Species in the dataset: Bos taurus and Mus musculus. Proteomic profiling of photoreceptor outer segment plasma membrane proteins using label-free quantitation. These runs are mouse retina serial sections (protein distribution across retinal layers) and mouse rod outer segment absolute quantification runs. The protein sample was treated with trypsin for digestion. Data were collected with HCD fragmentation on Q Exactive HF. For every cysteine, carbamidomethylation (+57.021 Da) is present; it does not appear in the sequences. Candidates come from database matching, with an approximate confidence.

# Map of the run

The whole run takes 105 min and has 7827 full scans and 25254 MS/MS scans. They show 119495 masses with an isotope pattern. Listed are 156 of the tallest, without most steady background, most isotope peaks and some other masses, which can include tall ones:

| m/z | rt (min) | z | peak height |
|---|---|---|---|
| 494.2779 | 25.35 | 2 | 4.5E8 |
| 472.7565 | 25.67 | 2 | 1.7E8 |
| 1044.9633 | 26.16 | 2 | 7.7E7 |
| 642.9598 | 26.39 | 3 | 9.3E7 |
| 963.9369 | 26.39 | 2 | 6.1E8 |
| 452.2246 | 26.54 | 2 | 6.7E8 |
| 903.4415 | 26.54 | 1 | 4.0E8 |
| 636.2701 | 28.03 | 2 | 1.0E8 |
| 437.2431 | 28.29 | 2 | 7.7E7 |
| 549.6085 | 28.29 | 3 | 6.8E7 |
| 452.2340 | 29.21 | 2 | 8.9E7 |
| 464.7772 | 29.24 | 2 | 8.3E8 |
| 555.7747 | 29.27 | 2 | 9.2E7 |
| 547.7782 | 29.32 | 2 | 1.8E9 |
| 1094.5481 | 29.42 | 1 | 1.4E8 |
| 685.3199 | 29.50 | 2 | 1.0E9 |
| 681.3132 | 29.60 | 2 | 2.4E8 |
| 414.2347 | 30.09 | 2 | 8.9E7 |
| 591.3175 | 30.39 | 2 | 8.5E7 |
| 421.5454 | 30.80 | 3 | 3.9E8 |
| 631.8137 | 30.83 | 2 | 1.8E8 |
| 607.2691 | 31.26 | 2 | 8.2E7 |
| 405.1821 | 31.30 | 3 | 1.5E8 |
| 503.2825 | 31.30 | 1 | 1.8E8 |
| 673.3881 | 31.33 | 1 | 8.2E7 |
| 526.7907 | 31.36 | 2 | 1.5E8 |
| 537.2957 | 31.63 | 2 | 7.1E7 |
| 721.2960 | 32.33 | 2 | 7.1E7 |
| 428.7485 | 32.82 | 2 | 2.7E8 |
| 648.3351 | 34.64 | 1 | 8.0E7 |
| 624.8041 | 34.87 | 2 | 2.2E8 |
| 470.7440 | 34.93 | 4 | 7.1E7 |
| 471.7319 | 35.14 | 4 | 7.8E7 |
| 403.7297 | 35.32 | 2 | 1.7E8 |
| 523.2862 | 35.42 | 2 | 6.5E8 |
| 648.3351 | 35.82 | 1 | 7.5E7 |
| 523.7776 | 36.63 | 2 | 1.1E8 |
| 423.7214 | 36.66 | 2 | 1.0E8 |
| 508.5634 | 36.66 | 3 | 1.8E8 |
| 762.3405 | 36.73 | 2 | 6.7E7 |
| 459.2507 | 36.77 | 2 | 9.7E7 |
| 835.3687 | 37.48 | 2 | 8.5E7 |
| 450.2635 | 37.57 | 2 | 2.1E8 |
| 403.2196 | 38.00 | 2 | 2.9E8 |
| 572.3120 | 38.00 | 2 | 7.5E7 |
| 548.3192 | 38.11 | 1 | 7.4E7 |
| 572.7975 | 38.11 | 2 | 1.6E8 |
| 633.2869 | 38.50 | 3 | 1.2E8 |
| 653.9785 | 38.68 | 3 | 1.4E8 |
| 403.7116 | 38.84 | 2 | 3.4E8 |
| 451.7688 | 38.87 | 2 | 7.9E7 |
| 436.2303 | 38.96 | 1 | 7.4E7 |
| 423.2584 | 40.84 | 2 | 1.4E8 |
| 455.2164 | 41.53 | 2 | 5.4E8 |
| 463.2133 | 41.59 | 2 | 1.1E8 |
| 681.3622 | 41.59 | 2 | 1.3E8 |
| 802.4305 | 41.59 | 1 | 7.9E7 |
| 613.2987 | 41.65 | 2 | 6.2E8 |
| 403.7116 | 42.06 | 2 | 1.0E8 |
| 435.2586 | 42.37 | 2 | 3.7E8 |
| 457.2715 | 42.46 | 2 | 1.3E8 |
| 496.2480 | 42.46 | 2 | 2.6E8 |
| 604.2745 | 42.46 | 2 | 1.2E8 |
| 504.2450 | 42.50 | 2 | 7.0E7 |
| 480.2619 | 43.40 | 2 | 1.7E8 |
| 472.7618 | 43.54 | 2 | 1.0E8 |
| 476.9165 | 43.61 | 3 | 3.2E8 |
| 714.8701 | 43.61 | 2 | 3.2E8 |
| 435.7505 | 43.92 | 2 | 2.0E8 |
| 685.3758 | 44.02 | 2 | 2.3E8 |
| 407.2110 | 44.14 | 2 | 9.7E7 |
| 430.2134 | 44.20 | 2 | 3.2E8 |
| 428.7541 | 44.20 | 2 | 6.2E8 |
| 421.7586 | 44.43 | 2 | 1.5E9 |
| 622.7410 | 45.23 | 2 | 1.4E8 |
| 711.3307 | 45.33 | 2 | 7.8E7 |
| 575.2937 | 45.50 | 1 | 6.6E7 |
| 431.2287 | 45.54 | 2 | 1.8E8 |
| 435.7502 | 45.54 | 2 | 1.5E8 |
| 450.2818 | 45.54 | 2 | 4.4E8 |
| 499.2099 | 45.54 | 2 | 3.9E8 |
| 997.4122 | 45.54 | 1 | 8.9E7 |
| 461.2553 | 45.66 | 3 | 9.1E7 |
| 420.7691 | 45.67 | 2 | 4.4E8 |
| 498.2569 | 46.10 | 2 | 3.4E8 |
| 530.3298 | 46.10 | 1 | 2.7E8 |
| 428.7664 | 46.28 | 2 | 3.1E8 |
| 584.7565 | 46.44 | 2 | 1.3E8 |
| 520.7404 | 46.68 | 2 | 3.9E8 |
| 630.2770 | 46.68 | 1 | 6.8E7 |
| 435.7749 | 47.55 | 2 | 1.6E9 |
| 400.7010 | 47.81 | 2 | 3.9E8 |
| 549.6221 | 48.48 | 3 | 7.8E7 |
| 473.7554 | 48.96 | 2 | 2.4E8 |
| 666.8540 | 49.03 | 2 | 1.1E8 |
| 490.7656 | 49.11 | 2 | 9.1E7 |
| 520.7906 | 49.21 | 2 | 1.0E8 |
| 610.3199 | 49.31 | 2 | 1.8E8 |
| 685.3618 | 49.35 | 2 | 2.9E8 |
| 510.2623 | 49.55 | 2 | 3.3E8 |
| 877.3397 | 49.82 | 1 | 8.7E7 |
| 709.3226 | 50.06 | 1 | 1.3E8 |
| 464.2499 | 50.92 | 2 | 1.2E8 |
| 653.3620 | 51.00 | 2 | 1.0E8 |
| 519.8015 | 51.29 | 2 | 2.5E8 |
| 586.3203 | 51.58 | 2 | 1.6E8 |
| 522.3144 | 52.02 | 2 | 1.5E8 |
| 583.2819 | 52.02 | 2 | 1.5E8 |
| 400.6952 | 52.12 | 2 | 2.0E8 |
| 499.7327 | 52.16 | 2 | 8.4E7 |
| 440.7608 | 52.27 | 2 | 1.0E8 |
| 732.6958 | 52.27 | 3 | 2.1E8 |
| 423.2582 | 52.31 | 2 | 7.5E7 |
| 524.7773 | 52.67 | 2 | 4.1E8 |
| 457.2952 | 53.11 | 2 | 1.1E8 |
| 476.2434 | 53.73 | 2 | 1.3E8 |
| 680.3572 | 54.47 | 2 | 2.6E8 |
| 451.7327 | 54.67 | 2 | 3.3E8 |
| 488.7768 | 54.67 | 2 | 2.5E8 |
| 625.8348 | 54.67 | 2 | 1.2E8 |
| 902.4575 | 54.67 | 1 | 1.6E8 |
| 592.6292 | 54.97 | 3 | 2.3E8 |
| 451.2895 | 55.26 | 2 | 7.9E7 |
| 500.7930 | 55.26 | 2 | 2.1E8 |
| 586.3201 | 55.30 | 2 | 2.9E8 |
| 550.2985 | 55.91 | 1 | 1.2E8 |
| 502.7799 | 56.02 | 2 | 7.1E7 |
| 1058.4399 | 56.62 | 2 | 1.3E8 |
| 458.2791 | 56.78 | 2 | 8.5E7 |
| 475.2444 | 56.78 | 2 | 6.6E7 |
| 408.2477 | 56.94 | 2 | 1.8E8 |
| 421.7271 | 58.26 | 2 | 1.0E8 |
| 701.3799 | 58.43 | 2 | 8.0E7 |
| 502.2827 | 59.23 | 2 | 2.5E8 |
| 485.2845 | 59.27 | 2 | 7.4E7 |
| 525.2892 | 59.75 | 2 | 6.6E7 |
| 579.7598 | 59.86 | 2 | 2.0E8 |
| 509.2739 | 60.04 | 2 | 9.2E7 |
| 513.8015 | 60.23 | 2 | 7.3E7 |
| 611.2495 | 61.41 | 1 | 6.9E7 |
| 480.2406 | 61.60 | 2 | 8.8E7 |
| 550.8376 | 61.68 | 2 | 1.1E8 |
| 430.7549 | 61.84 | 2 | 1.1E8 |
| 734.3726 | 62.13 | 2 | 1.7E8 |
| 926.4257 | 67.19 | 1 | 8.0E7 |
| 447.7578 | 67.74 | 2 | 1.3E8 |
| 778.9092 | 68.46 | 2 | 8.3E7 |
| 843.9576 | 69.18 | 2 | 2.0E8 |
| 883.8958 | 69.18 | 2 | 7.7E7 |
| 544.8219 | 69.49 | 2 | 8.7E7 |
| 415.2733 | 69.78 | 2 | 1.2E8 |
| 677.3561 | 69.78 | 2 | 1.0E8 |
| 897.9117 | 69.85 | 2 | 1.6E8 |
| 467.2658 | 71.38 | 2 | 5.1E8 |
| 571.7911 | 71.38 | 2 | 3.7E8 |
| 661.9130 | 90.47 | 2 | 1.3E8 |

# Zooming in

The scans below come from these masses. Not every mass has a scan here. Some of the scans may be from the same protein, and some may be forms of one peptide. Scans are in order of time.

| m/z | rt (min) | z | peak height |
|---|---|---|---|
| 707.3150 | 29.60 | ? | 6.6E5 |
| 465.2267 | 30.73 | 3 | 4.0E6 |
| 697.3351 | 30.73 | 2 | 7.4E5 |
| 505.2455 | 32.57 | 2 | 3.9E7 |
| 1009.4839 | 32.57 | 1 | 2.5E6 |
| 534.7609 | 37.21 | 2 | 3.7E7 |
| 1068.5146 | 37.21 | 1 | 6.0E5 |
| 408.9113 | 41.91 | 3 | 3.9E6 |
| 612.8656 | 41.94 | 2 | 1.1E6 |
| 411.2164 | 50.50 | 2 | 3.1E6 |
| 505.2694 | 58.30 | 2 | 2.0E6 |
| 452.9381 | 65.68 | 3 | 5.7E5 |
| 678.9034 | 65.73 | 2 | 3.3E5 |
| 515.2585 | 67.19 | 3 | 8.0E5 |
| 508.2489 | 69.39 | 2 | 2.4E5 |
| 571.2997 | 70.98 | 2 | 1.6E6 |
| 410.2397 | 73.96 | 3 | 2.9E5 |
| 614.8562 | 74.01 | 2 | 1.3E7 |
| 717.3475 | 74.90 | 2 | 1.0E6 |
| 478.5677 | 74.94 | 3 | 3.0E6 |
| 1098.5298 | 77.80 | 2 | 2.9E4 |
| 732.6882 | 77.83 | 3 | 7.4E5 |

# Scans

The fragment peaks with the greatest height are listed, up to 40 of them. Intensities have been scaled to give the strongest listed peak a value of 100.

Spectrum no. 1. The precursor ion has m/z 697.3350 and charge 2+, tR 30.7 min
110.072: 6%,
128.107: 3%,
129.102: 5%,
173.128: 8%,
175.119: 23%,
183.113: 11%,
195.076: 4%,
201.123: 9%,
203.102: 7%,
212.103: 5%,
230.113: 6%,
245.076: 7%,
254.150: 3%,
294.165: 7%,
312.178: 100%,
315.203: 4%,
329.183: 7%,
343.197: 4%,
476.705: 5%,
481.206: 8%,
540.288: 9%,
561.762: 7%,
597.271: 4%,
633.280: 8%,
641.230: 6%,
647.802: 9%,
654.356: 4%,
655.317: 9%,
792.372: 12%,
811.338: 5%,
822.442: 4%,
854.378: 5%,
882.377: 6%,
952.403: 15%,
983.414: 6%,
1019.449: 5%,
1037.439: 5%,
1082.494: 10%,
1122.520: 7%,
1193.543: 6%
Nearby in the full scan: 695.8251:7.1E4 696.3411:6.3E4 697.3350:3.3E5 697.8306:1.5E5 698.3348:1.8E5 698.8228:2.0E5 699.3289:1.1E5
Peptide call: VTAGLCHDIDHR (confident, 99%)
Explained peaks: imm(H) at 110.07 | a2 at 173.13 | y1 at 175.12 | b2-18 at 183.11 | b2 at 201.12 | int TAG-18 at 212.10 | int TAG at 230.11 | b3-18 at 254.15 | y2-18 at 294.17 | y2 at 312.18 | b4 at 329.18 | int TAGL at 343.20 | y7^2 at 476.71 | int HDID at 481.21 | y4 at 540.29 | y9^2 at 561.76 | y10^2 at 597.27 | y11^2 at 647.80 | y5 at 655.32 | y6 at 792.37 | b8 at 854.38 | y7 at 952.40 | b10 at 1082.49 | y9 at 1122.52 | y10 at 1193.54

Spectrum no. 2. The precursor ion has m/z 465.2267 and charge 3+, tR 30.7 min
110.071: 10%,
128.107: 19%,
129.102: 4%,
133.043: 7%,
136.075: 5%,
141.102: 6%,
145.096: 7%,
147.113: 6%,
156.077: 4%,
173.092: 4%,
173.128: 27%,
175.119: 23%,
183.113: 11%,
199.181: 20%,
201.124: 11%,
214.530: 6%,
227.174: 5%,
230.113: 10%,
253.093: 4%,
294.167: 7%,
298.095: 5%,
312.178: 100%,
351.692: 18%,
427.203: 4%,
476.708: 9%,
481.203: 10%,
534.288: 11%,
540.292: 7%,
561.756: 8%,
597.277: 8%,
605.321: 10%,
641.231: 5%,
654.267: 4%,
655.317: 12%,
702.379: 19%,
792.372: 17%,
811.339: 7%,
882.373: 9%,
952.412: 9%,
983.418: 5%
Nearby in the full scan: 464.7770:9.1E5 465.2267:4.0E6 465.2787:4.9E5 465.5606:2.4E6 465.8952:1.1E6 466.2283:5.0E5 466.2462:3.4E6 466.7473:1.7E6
Same neutral mass as scan 1, at another charge and at about the same time. Shared peaks include that scan's y2, y4, y5, y6, y7, y7^2, y9^2 and y10^2.
Peptide call: VTAGLCHDIDHR (confident, 99%)
Explained peaks: imm(H) at 110.07 | imm(C(cam)) at 133.04 | int TA-28 at 145.10 | int TA at 173.09 | a2 at 173.13 | y1 at 175.12 | b2-18 at 183.11 | b2 at 201.12 | int TAG at 230.11 | int HD at 253.09 | y2-18 at 294.17 | int CH at 298.10 | y2 at 312.18 | y3 at 427.20 | y7^2 at 476.71 | int HDID at 481.20 | y4 at 540.29 | y9^2 at 561.76 | y10^2 at 597.28 | y5 at 655.32 | y6 at 792.37 | y7 at 952.41

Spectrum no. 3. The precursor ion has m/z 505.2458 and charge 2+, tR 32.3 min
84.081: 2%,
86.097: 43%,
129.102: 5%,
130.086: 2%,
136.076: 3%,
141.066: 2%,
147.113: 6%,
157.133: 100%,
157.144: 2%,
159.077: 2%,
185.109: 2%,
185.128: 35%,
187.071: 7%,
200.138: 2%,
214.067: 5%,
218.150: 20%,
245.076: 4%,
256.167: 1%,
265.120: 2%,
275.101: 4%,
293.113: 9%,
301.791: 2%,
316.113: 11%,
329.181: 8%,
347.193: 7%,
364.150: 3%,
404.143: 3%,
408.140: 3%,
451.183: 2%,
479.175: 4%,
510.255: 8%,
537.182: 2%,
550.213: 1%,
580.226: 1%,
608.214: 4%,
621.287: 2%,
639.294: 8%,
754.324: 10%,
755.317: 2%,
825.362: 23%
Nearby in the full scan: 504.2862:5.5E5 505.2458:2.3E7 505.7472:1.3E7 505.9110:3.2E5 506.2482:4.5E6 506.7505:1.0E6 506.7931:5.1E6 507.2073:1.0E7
Peptide call: ALADEYEAK (confident, 99%)
Explained peaks: imm(K-17) at 84.08 | imm(L/I) at 86.10 | y1-18 at 129.10 | y1-17 at 130.09 | imm(Y) at 136.08 | y1 at 147.11 | a2 at 157.13 | int AD-28 at 159.08 | b2 at 185.13 | int AD at 187.07 | y2-18 at 200.14 | y2 at 218.15 | int DE at 245.08 | b3 at 256.17 | int EY-28 at 265.12 | int EY-18 at 275.10 | int EY at 293.11 | int ADE at 316.11 | y3-18 at 329.18 | y3 at 347.19 | int YEA at 364.15 | int DEY at 408.14 | int ADEY at 479.18 | y4 at 510.26 | int DEYE at 537.18 | y5-18 at 621.29 | y5 at 639.29 | y6 at 754.32 | y7 at 825.36

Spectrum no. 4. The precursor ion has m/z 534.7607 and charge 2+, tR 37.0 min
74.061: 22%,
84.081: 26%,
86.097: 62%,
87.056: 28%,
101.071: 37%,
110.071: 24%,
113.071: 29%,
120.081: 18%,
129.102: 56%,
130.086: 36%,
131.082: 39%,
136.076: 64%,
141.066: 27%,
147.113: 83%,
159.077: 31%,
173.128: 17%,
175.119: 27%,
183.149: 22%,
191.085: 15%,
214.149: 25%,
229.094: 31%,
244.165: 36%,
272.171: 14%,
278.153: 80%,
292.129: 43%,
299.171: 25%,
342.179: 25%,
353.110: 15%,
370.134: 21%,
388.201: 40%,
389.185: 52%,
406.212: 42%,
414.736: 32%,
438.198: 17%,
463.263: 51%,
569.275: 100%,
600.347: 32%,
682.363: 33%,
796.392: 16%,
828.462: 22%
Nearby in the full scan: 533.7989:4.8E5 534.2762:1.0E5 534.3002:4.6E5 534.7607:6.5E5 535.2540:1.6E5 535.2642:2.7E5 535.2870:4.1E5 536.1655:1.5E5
Peptide call: GTNNLYQMK (confident, 99%)
Explained peaks: imm(T) at 74.06 | imm(K-17) at 84.08 | imm(L/I) at 86.10 | imm(N) at 87.06 | imm(Q) at 101.07 | y1-18 at 129.10 | y1-17 at 130.09 | a2 at 131.08 | imm(Y) at 136.08 | b2-18 at 141.07 | y1 at 147.11 | b2 at 159.08 | int NN at 229.09 | y2 at 278.15 | int YQ at 292.13 | int NNL at 342.18 | b4-17 at 370.13 | y3-18 at 388.20 | y3-17 at 389.19 | y3 at 406.21 | y4 at 569.28 | y5 at 682.36

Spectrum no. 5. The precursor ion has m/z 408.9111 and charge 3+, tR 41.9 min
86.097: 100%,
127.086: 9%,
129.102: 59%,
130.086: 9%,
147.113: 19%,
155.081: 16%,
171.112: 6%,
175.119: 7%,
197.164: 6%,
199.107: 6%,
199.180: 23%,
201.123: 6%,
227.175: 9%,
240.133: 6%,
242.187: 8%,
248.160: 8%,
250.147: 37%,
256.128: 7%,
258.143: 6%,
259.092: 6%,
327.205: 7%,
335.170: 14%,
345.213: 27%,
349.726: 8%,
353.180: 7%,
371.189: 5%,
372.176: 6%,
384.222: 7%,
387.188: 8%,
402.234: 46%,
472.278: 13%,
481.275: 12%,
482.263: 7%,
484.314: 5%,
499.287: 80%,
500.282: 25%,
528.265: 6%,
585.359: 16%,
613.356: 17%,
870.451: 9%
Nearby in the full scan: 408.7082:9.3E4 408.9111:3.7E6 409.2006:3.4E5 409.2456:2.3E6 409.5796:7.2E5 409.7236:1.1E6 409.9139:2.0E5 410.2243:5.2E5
Peptide call: ILKEELPGPTK (confident, 99%)
Explained peaks: imm(L/I) at 86.10 | int PG-28 at 127.09 | y1-18 at 129.10 | y1-17 at 130.09 | y1 at 147.11 | int PG at 155.08 | int PT-28 at 171.11 | int PT at 199.11 | a2 at 199.18 | b2 at 227.18 | int KE-18 at 240.13 | int LK at 242.19 | y2 at 248.16 | y5^2 at 250.15 | int GPT at 256.13 | int KE at 258.14 | int EE at 259.09 | y3-18 at 327.21 | y3 at 345.21 | int PGPT at 353.18 | int EEL at 372.18 | y4-18 at 384.22 | int KEE at 387.19 | y4 at 402.23 | y5-18 at 481.28 | y5-17 at 482.26 | b4 at 484.31 | y5 at 499.29 | a5 at 585.36 | b5 at 613.36 | y8 at 870.45

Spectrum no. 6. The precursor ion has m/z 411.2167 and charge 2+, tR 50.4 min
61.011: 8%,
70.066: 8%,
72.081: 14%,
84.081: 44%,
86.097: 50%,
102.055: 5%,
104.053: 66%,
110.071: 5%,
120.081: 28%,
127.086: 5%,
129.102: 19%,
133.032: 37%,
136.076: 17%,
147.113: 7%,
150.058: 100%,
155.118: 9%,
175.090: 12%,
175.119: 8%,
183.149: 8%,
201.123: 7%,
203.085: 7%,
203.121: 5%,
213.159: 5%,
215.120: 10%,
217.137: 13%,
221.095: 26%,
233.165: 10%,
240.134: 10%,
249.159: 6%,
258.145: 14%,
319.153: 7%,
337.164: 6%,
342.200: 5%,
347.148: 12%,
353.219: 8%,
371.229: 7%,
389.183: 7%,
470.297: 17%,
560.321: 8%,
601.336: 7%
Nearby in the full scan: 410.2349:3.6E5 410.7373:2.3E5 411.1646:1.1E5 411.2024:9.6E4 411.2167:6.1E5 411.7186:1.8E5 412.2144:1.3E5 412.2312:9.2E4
Peptide call: KEIVMAM (confident, 98%)
Explained peaks: imm(V) at 72.08 | imm(K-17) at 84.08 | imm(L/I) at 86.10 | imm(E) at 102.06 | imm(M) at 104.05 | y1 at 150.06 | y2-18 at 203.09 | int IV at 213.16 | y2 at 221.10 | b2-18 at 240.13 | b2 at 258.15 | int EIV at 342.20 | b3-18 at 353.22 | b3 at 371.23 | b4 at 470.30 | b5 at 601.34

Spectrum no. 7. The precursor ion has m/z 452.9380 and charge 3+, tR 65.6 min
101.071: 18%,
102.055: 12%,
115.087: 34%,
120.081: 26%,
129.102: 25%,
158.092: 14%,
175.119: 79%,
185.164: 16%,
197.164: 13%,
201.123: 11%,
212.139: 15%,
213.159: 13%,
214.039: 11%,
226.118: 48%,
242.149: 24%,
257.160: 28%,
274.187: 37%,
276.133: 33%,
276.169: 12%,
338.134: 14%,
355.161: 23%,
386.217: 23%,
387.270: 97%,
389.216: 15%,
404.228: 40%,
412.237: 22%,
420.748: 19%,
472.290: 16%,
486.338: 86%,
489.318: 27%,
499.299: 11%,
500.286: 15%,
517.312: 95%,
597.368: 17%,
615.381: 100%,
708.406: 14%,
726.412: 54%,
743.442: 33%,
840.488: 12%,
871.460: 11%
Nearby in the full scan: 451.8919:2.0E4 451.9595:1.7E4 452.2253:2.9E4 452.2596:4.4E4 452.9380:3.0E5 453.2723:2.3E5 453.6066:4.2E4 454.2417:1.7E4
Peptide call: KFQIPQEVLVR (confident, 99%)
Explained peaks: imm(Q) at 101.07 | imm(E) at 102.06 | imm(F) at 120.08 | y1-17 at 158.09 | y1 at 175.12 | int VL-28 at 185.16 | int VL at 213.16 | int PQ at 226.12 | int QI at 242.15 | y2-17 at 257.16 | y2 at 274.19 | int FQ at 276.13 | b2 at 276.17 | int PQE at 355.16 | b3-18 at 386.22 | y3 at 387.27 | int FQI at 389.22 | b3 at 404.23 | y7-17^2 at 412.24 | y7^2 at 420.75 | y4 at 486.34 | a4 at 489.32 | b4-18 at 499.30 | b4-17 at 500.29 | b4 at 517.31 | y5-18 at 597.37 | y5 at 615.38 | y6-17 at 726.41 | y6 at 743.44 | y7 at 840.49 | b7 at 871.46

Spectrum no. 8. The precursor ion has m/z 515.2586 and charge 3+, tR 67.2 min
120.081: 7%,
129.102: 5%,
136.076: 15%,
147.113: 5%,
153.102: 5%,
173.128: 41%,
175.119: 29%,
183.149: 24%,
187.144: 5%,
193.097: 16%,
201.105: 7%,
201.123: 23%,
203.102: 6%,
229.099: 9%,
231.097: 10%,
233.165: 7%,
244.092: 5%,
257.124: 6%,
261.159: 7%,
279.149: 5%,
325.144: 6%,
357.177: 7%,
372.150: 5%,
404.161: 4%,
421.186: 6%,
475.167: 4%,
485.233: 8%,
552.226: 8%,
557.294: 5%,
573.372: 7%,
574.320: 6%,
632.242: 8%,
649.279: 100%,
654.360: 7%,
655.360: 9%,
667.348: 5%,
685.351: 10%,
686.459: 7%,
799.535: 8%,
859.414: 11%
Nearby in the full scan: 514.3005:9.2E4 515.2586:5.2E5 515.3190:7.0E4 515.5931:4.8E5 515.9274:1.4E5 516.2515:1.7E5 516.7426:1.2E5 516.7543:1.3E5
Peptide call: TVLDQQPIPMMDR (confident, 99%)
Explained peaks: a2 at 173.13 | y1 at 175.12 | int PM-28 at 201.11 | b2 at 201.12 | int PM at 229.10 | int DQ at 244.09 | int QQ at 257.12 | y5^2 at 325.14 | int LDQ at 357.18 | int DQQ at 372.15 | y3-17 at 404.16 | y3 at 421.19 | int PMMD at 475.17 | y8-18^2 at 485.23 | y4 at 552.23 | b5 at 557.29 | y5 at 649.28 | b6 at 685.35 | y7 at 859.41

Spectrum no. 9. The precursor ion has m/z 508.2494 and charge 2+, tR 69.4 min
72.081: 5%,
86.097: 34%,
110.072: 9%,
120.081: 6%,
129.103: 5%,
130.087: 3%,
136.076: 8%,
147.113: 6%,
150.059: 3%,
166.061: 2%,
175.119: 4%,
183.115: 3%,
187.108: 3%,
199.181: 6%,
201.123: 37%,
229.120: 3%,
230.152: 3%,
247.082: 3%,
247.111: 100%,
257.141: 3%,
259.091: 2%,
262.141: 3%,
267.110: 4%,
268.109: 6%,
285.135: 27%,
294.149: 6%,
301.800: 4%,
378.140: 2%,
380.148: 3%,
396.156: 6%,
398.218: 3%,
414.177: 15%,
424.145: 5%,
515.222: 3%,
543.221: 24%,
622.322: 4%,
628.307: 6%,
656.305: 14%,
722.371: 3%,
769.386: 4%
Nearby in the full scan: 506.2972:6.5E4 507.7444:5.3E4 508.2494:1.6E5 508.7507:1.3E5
Peptide call: FHEEILPM (confident, 99%)
Explained peaks: imm(L/I) at 86.10 | imm(H) at 110.07 | imm(F) at 120.08 | y1 at 150.06 | y2 at 247.11 | a2 at 257.14 | int EE at 259.09 | int HE at 267.11 | b2 at 285.14 | b3 at 414.18 | a4 at 515.22 | b4 at 543.22 | a5 at 628.31 | b5 at 656.31 | b6 at 769.39

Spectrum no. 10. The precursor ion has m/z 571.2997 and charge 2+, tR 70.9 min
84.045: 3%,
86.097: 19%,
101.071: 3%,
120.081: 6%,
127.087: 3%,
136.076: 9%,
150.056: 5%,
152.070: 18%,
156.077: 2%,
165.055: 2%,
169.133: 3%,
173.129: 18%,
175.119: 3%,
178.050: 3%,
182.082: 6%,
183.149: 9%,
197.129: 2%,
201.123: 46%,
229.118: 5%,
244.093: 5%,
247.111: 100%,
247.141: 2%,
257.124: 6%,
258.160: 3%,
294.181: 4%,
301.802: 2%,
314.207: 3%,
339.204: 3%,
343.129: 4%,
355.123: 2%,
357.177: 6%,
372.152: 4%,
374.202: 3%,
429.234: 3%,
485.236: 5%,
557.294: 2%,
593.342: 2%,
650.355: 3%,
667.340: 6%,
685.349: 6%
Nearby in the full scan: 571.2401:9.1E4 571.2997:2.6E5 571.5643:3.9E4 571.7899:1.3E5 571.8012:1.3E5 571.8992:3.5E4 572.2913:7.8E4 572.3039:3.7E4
Relative to scan 8, the neutral mass is about 402.17 Da lighter. The peaks in common include that scan's b2, b5 and b6. Moved by the same mass: that scan's y4 to 150.06 (y1 here), y5 to 247.11 (y2 here).
Peptide call: TVLDQQPIPM (confident, 99%)
Explained peaks: imm(Q-17) at 84.05 | imm(L/I) at 86.10 | imm(Q) at 101.07 | y1 at 150.06 | a2 at 173.13 | b2 at 201.12 | int LD at 229.12 | int DQ at 244.09 | y2 at 247.11 | int QQ at 257.12 | b3 at 314.21 | int QPI at 339.20 | int LDQ at 357.18 | int DQQ at 372.15 | b4 at 429.23 | int LDQQ at 485.24 | b5 at 557.29 | b6-18 at 667.34 | b6 at 685.35

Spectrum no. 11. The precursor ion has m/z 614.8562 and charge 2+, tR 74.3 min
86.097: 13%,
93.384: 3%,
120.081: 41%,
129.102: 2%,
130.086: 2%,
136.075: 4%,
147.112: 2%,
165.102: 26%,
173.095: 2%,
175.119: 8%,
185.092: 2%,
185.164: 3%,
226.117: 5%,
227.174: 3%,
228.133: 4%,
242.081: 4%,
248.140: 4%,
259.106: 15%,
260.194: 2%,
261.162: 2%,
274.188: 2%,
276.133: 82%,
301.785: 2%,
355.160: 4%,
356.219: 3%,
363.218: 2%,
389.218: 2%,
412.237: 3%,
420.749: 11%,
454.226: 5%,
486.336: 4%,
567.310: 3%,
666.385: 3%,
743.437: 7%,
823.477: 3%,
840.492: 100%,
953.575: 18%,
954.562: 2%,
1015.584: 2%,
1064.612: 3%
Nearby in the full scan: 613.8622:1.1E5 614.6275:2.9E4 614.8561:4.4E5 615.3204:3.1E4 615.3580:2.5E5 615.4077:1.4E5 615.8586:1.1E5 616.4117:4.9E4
Relative to scan 7, this peptide measures about 128.09 Da lighter. The peaks in common include that scan's y1, y2, y4, y6, y7 and y7^2. Moved by the same mass: that scan's b3 to 276.13 (b2 here), b4 to 389.22 (b3 here).
Peptide call: FQIPQEVLVR (confident, 99%)
Explained peaks: imm(L/I) at 86.10 | imm(F) at 120.08 | y1 at 175.12 | int PQ at 226.12 | a2 at 248.14 | b2-17 at 259.11 | y2 at 274.19 | b2 at 276.13 | int PQE at 355.16 | y6-18^2 at 363.22 | b3 at 389.22 | y7-17^2 at 412.24 | y7^2 at 420.75 | int PQEV at 454.23 | y4 at 486.34 | int PQEVL at 567.31 | int PQEVLV at 666.39 | y6 at 743.44 | y7 at 840.49 | y8 at 953.58 | y9-17 at 1064.61

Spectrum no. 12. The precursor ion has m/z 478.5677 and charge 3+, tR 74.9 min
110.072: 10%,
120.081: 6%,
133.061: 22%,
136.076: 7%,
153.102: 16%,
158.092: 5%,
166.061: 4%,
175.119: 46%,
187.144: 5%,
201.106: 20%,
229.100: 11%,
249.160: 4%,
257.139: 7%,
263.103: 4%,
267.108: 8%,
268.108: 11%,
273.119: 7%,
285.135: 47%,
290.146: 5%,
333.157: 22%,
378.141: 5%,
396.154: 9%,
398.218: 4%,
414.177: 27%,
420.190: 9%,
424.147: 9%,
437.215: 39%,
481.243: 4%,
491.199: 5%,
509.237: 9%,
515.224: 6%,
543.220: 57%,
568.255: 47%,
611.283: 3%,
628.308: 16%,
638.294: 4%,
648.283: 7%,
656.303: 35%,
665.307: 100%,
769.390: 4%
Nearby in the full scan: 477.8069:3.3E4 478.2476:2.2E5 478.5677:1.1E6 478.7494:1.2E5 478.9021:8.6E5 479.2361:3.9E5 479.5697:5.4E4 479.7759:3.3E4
Against scan 9, the neutral mass is about 418.20 Da heavier. Shared peaks include scan 9's b2, b3, b4, b5 and b6. Moved by the same mass: scan 9's y1 to 568.26 (y4 here), y2 to 665.31 (y5 here).
Peptide call: FHEEILPMFDR (confident, 99%)
Explained peaks: imm(H) at 110.07 | imm(F) at 120.08 | y1-17 at 158.09 | y1 at 175.12 | int PM-28 at 201.11 | int PM at 229.10 | a2 at 257.14 | int FD at 263.10 | int HE at 267.11 | y2-17 at 273.12 | b2 at 285.14 | y2 at 290.15 | y5^2 at 333.16 | int HEE-18 at 378.14 | int HEE at 396.15 | b3 at 414.18 | y3-17 at 420.19 | y3 at 437.22 | int PMFD at 491.20 | int HEEI at 509.24 | a4 at 515.22 | b4 at 543.22 | y4 at 568.26 | a5 at 628.31 | b5-18 at 638.29 | y5-17 at 648.28 | b5 at 656.30 | y5 at 665.31 | b6 at 769.39

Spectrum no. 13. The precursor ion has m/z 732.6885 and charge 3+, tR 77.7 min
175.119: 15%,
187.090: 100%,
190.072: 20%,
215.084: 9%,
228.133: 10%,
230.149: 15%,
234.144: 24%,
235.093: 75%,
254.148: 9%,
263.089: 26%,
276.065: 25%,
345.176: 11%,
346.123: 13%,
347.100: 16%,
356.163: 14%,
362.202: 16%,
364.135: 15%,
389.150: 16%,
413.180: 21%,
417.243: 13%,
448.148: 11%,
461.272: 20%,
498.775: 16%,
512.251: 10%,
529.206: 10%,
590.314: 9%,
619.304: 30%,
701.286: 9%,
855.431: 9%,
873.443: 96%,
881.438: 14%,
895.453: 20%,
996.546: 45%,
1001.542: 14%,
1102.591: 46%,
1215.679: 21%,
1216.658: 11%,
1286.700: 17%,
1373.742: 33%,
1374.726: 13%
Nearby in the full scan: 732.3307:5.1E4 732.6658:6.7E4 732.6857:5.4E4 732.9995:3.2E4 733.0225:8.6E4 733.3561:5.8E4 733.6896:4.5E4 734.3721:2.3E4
Peptide call: MMTACDLSAITKPWEVQSK (confident, 99%)
Explained peaks: int VQ at 228.13 | int TK at 230.15 | y2 at 234.14 | a2 at 235.09 | b2 at 263.09 | int CD at 276.07 | y3-17 at 345.18 | b3-18 at 346.12 | int ACD at 347.10 | y3 at 362.20 | b3 at 364.14 | int CDL at 389.15 | int PWE at 413.18 | int TACD at 448.15 | y4 at 461.27 | int PWEV at 512.25 | y5 at 590.31 | y7-18 at 855.43 | y7 at 873.44 | y15^2 at 881.44 | y8 at 1001.54 | y9 at 1102.59 | y10 at 1215.68 | y11 at 1286.70 | y12 at 1373.74

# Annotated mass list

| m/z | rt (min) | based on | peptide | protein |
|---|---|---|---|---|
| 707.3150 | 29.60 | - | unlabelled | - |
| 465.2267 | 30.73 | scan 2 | VTAGLCHDIDHR | Pde6b |
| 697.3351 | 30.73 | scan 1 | VTAGLCHDIDHR | Pde6b |
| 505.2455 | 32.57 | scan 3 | ALADEYEAK | Pde6b (or a close relative) |
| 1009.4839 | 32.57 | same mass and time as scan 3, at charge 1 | ALADEYEAK | Pde6b (or a close relative) |
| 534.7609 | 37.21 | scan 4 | GTNNLYQMK | Pde6b (or a close relative) |
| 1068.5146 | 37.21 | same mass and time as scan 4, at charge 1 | GTNNLYQMK | Pde6b (or a close relative) |
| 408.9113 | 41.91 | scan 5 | ILKEELPGPTK | Pde6b |
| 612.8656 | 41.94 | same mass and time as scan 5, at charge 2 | ILKEELPGPTK | Pde6b |
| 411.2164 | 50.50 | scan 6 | KEIVMAM | Pde6b (or a close relative) |
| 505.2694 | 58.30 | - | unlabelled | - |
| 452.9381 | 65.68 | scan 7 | KFQIPQEVLVR | Pde6b |
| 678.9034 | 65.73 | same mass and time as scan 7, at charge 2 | KFQIPQEVLVR | Pde6b |
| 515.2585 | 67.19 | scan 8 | TVLDQQPIPMMDR | Pde6b |
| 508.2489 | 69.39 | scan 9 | FHEEILPM | Pde6b |
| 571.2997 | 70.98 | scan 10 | TVLDQQPIPM | Pde6b |
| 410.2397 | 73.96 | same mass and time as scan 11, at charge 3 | FQIPQEVLVR | Pde6b |
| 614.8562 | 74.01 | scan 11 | FQIPQEVLVR | Pde6b |
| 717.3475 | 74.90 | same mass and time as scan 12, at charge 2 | FHEEILPMFDR | Pde6b |
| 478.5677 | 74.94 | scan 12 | FHEEILPMFDR | Pde6b |
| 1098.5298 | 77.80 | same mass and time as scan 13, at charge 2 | MMTACDLSAITKPWEVQSK | Pde6b (or a close relative) |
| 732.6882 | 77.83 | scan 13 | MMTACDLSAITKPWEVQSK | Pde6b (or a close relative) |

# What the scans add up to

- Scans 1, 2, 3, 4, 5, 6, 7, 8, 9, 10, 11, 12 and 13: 12 peptides of Rod cGMP-specific 3',5'-cyclic phosphodiesterase subunit beta (Pde6b, P23440). These scans cover residues 488-498, 532-542, 591-611, 706-731, 749-761, 789-799 and 809-817 of its 856 residues. 4 of the peptides could also come from a close relative.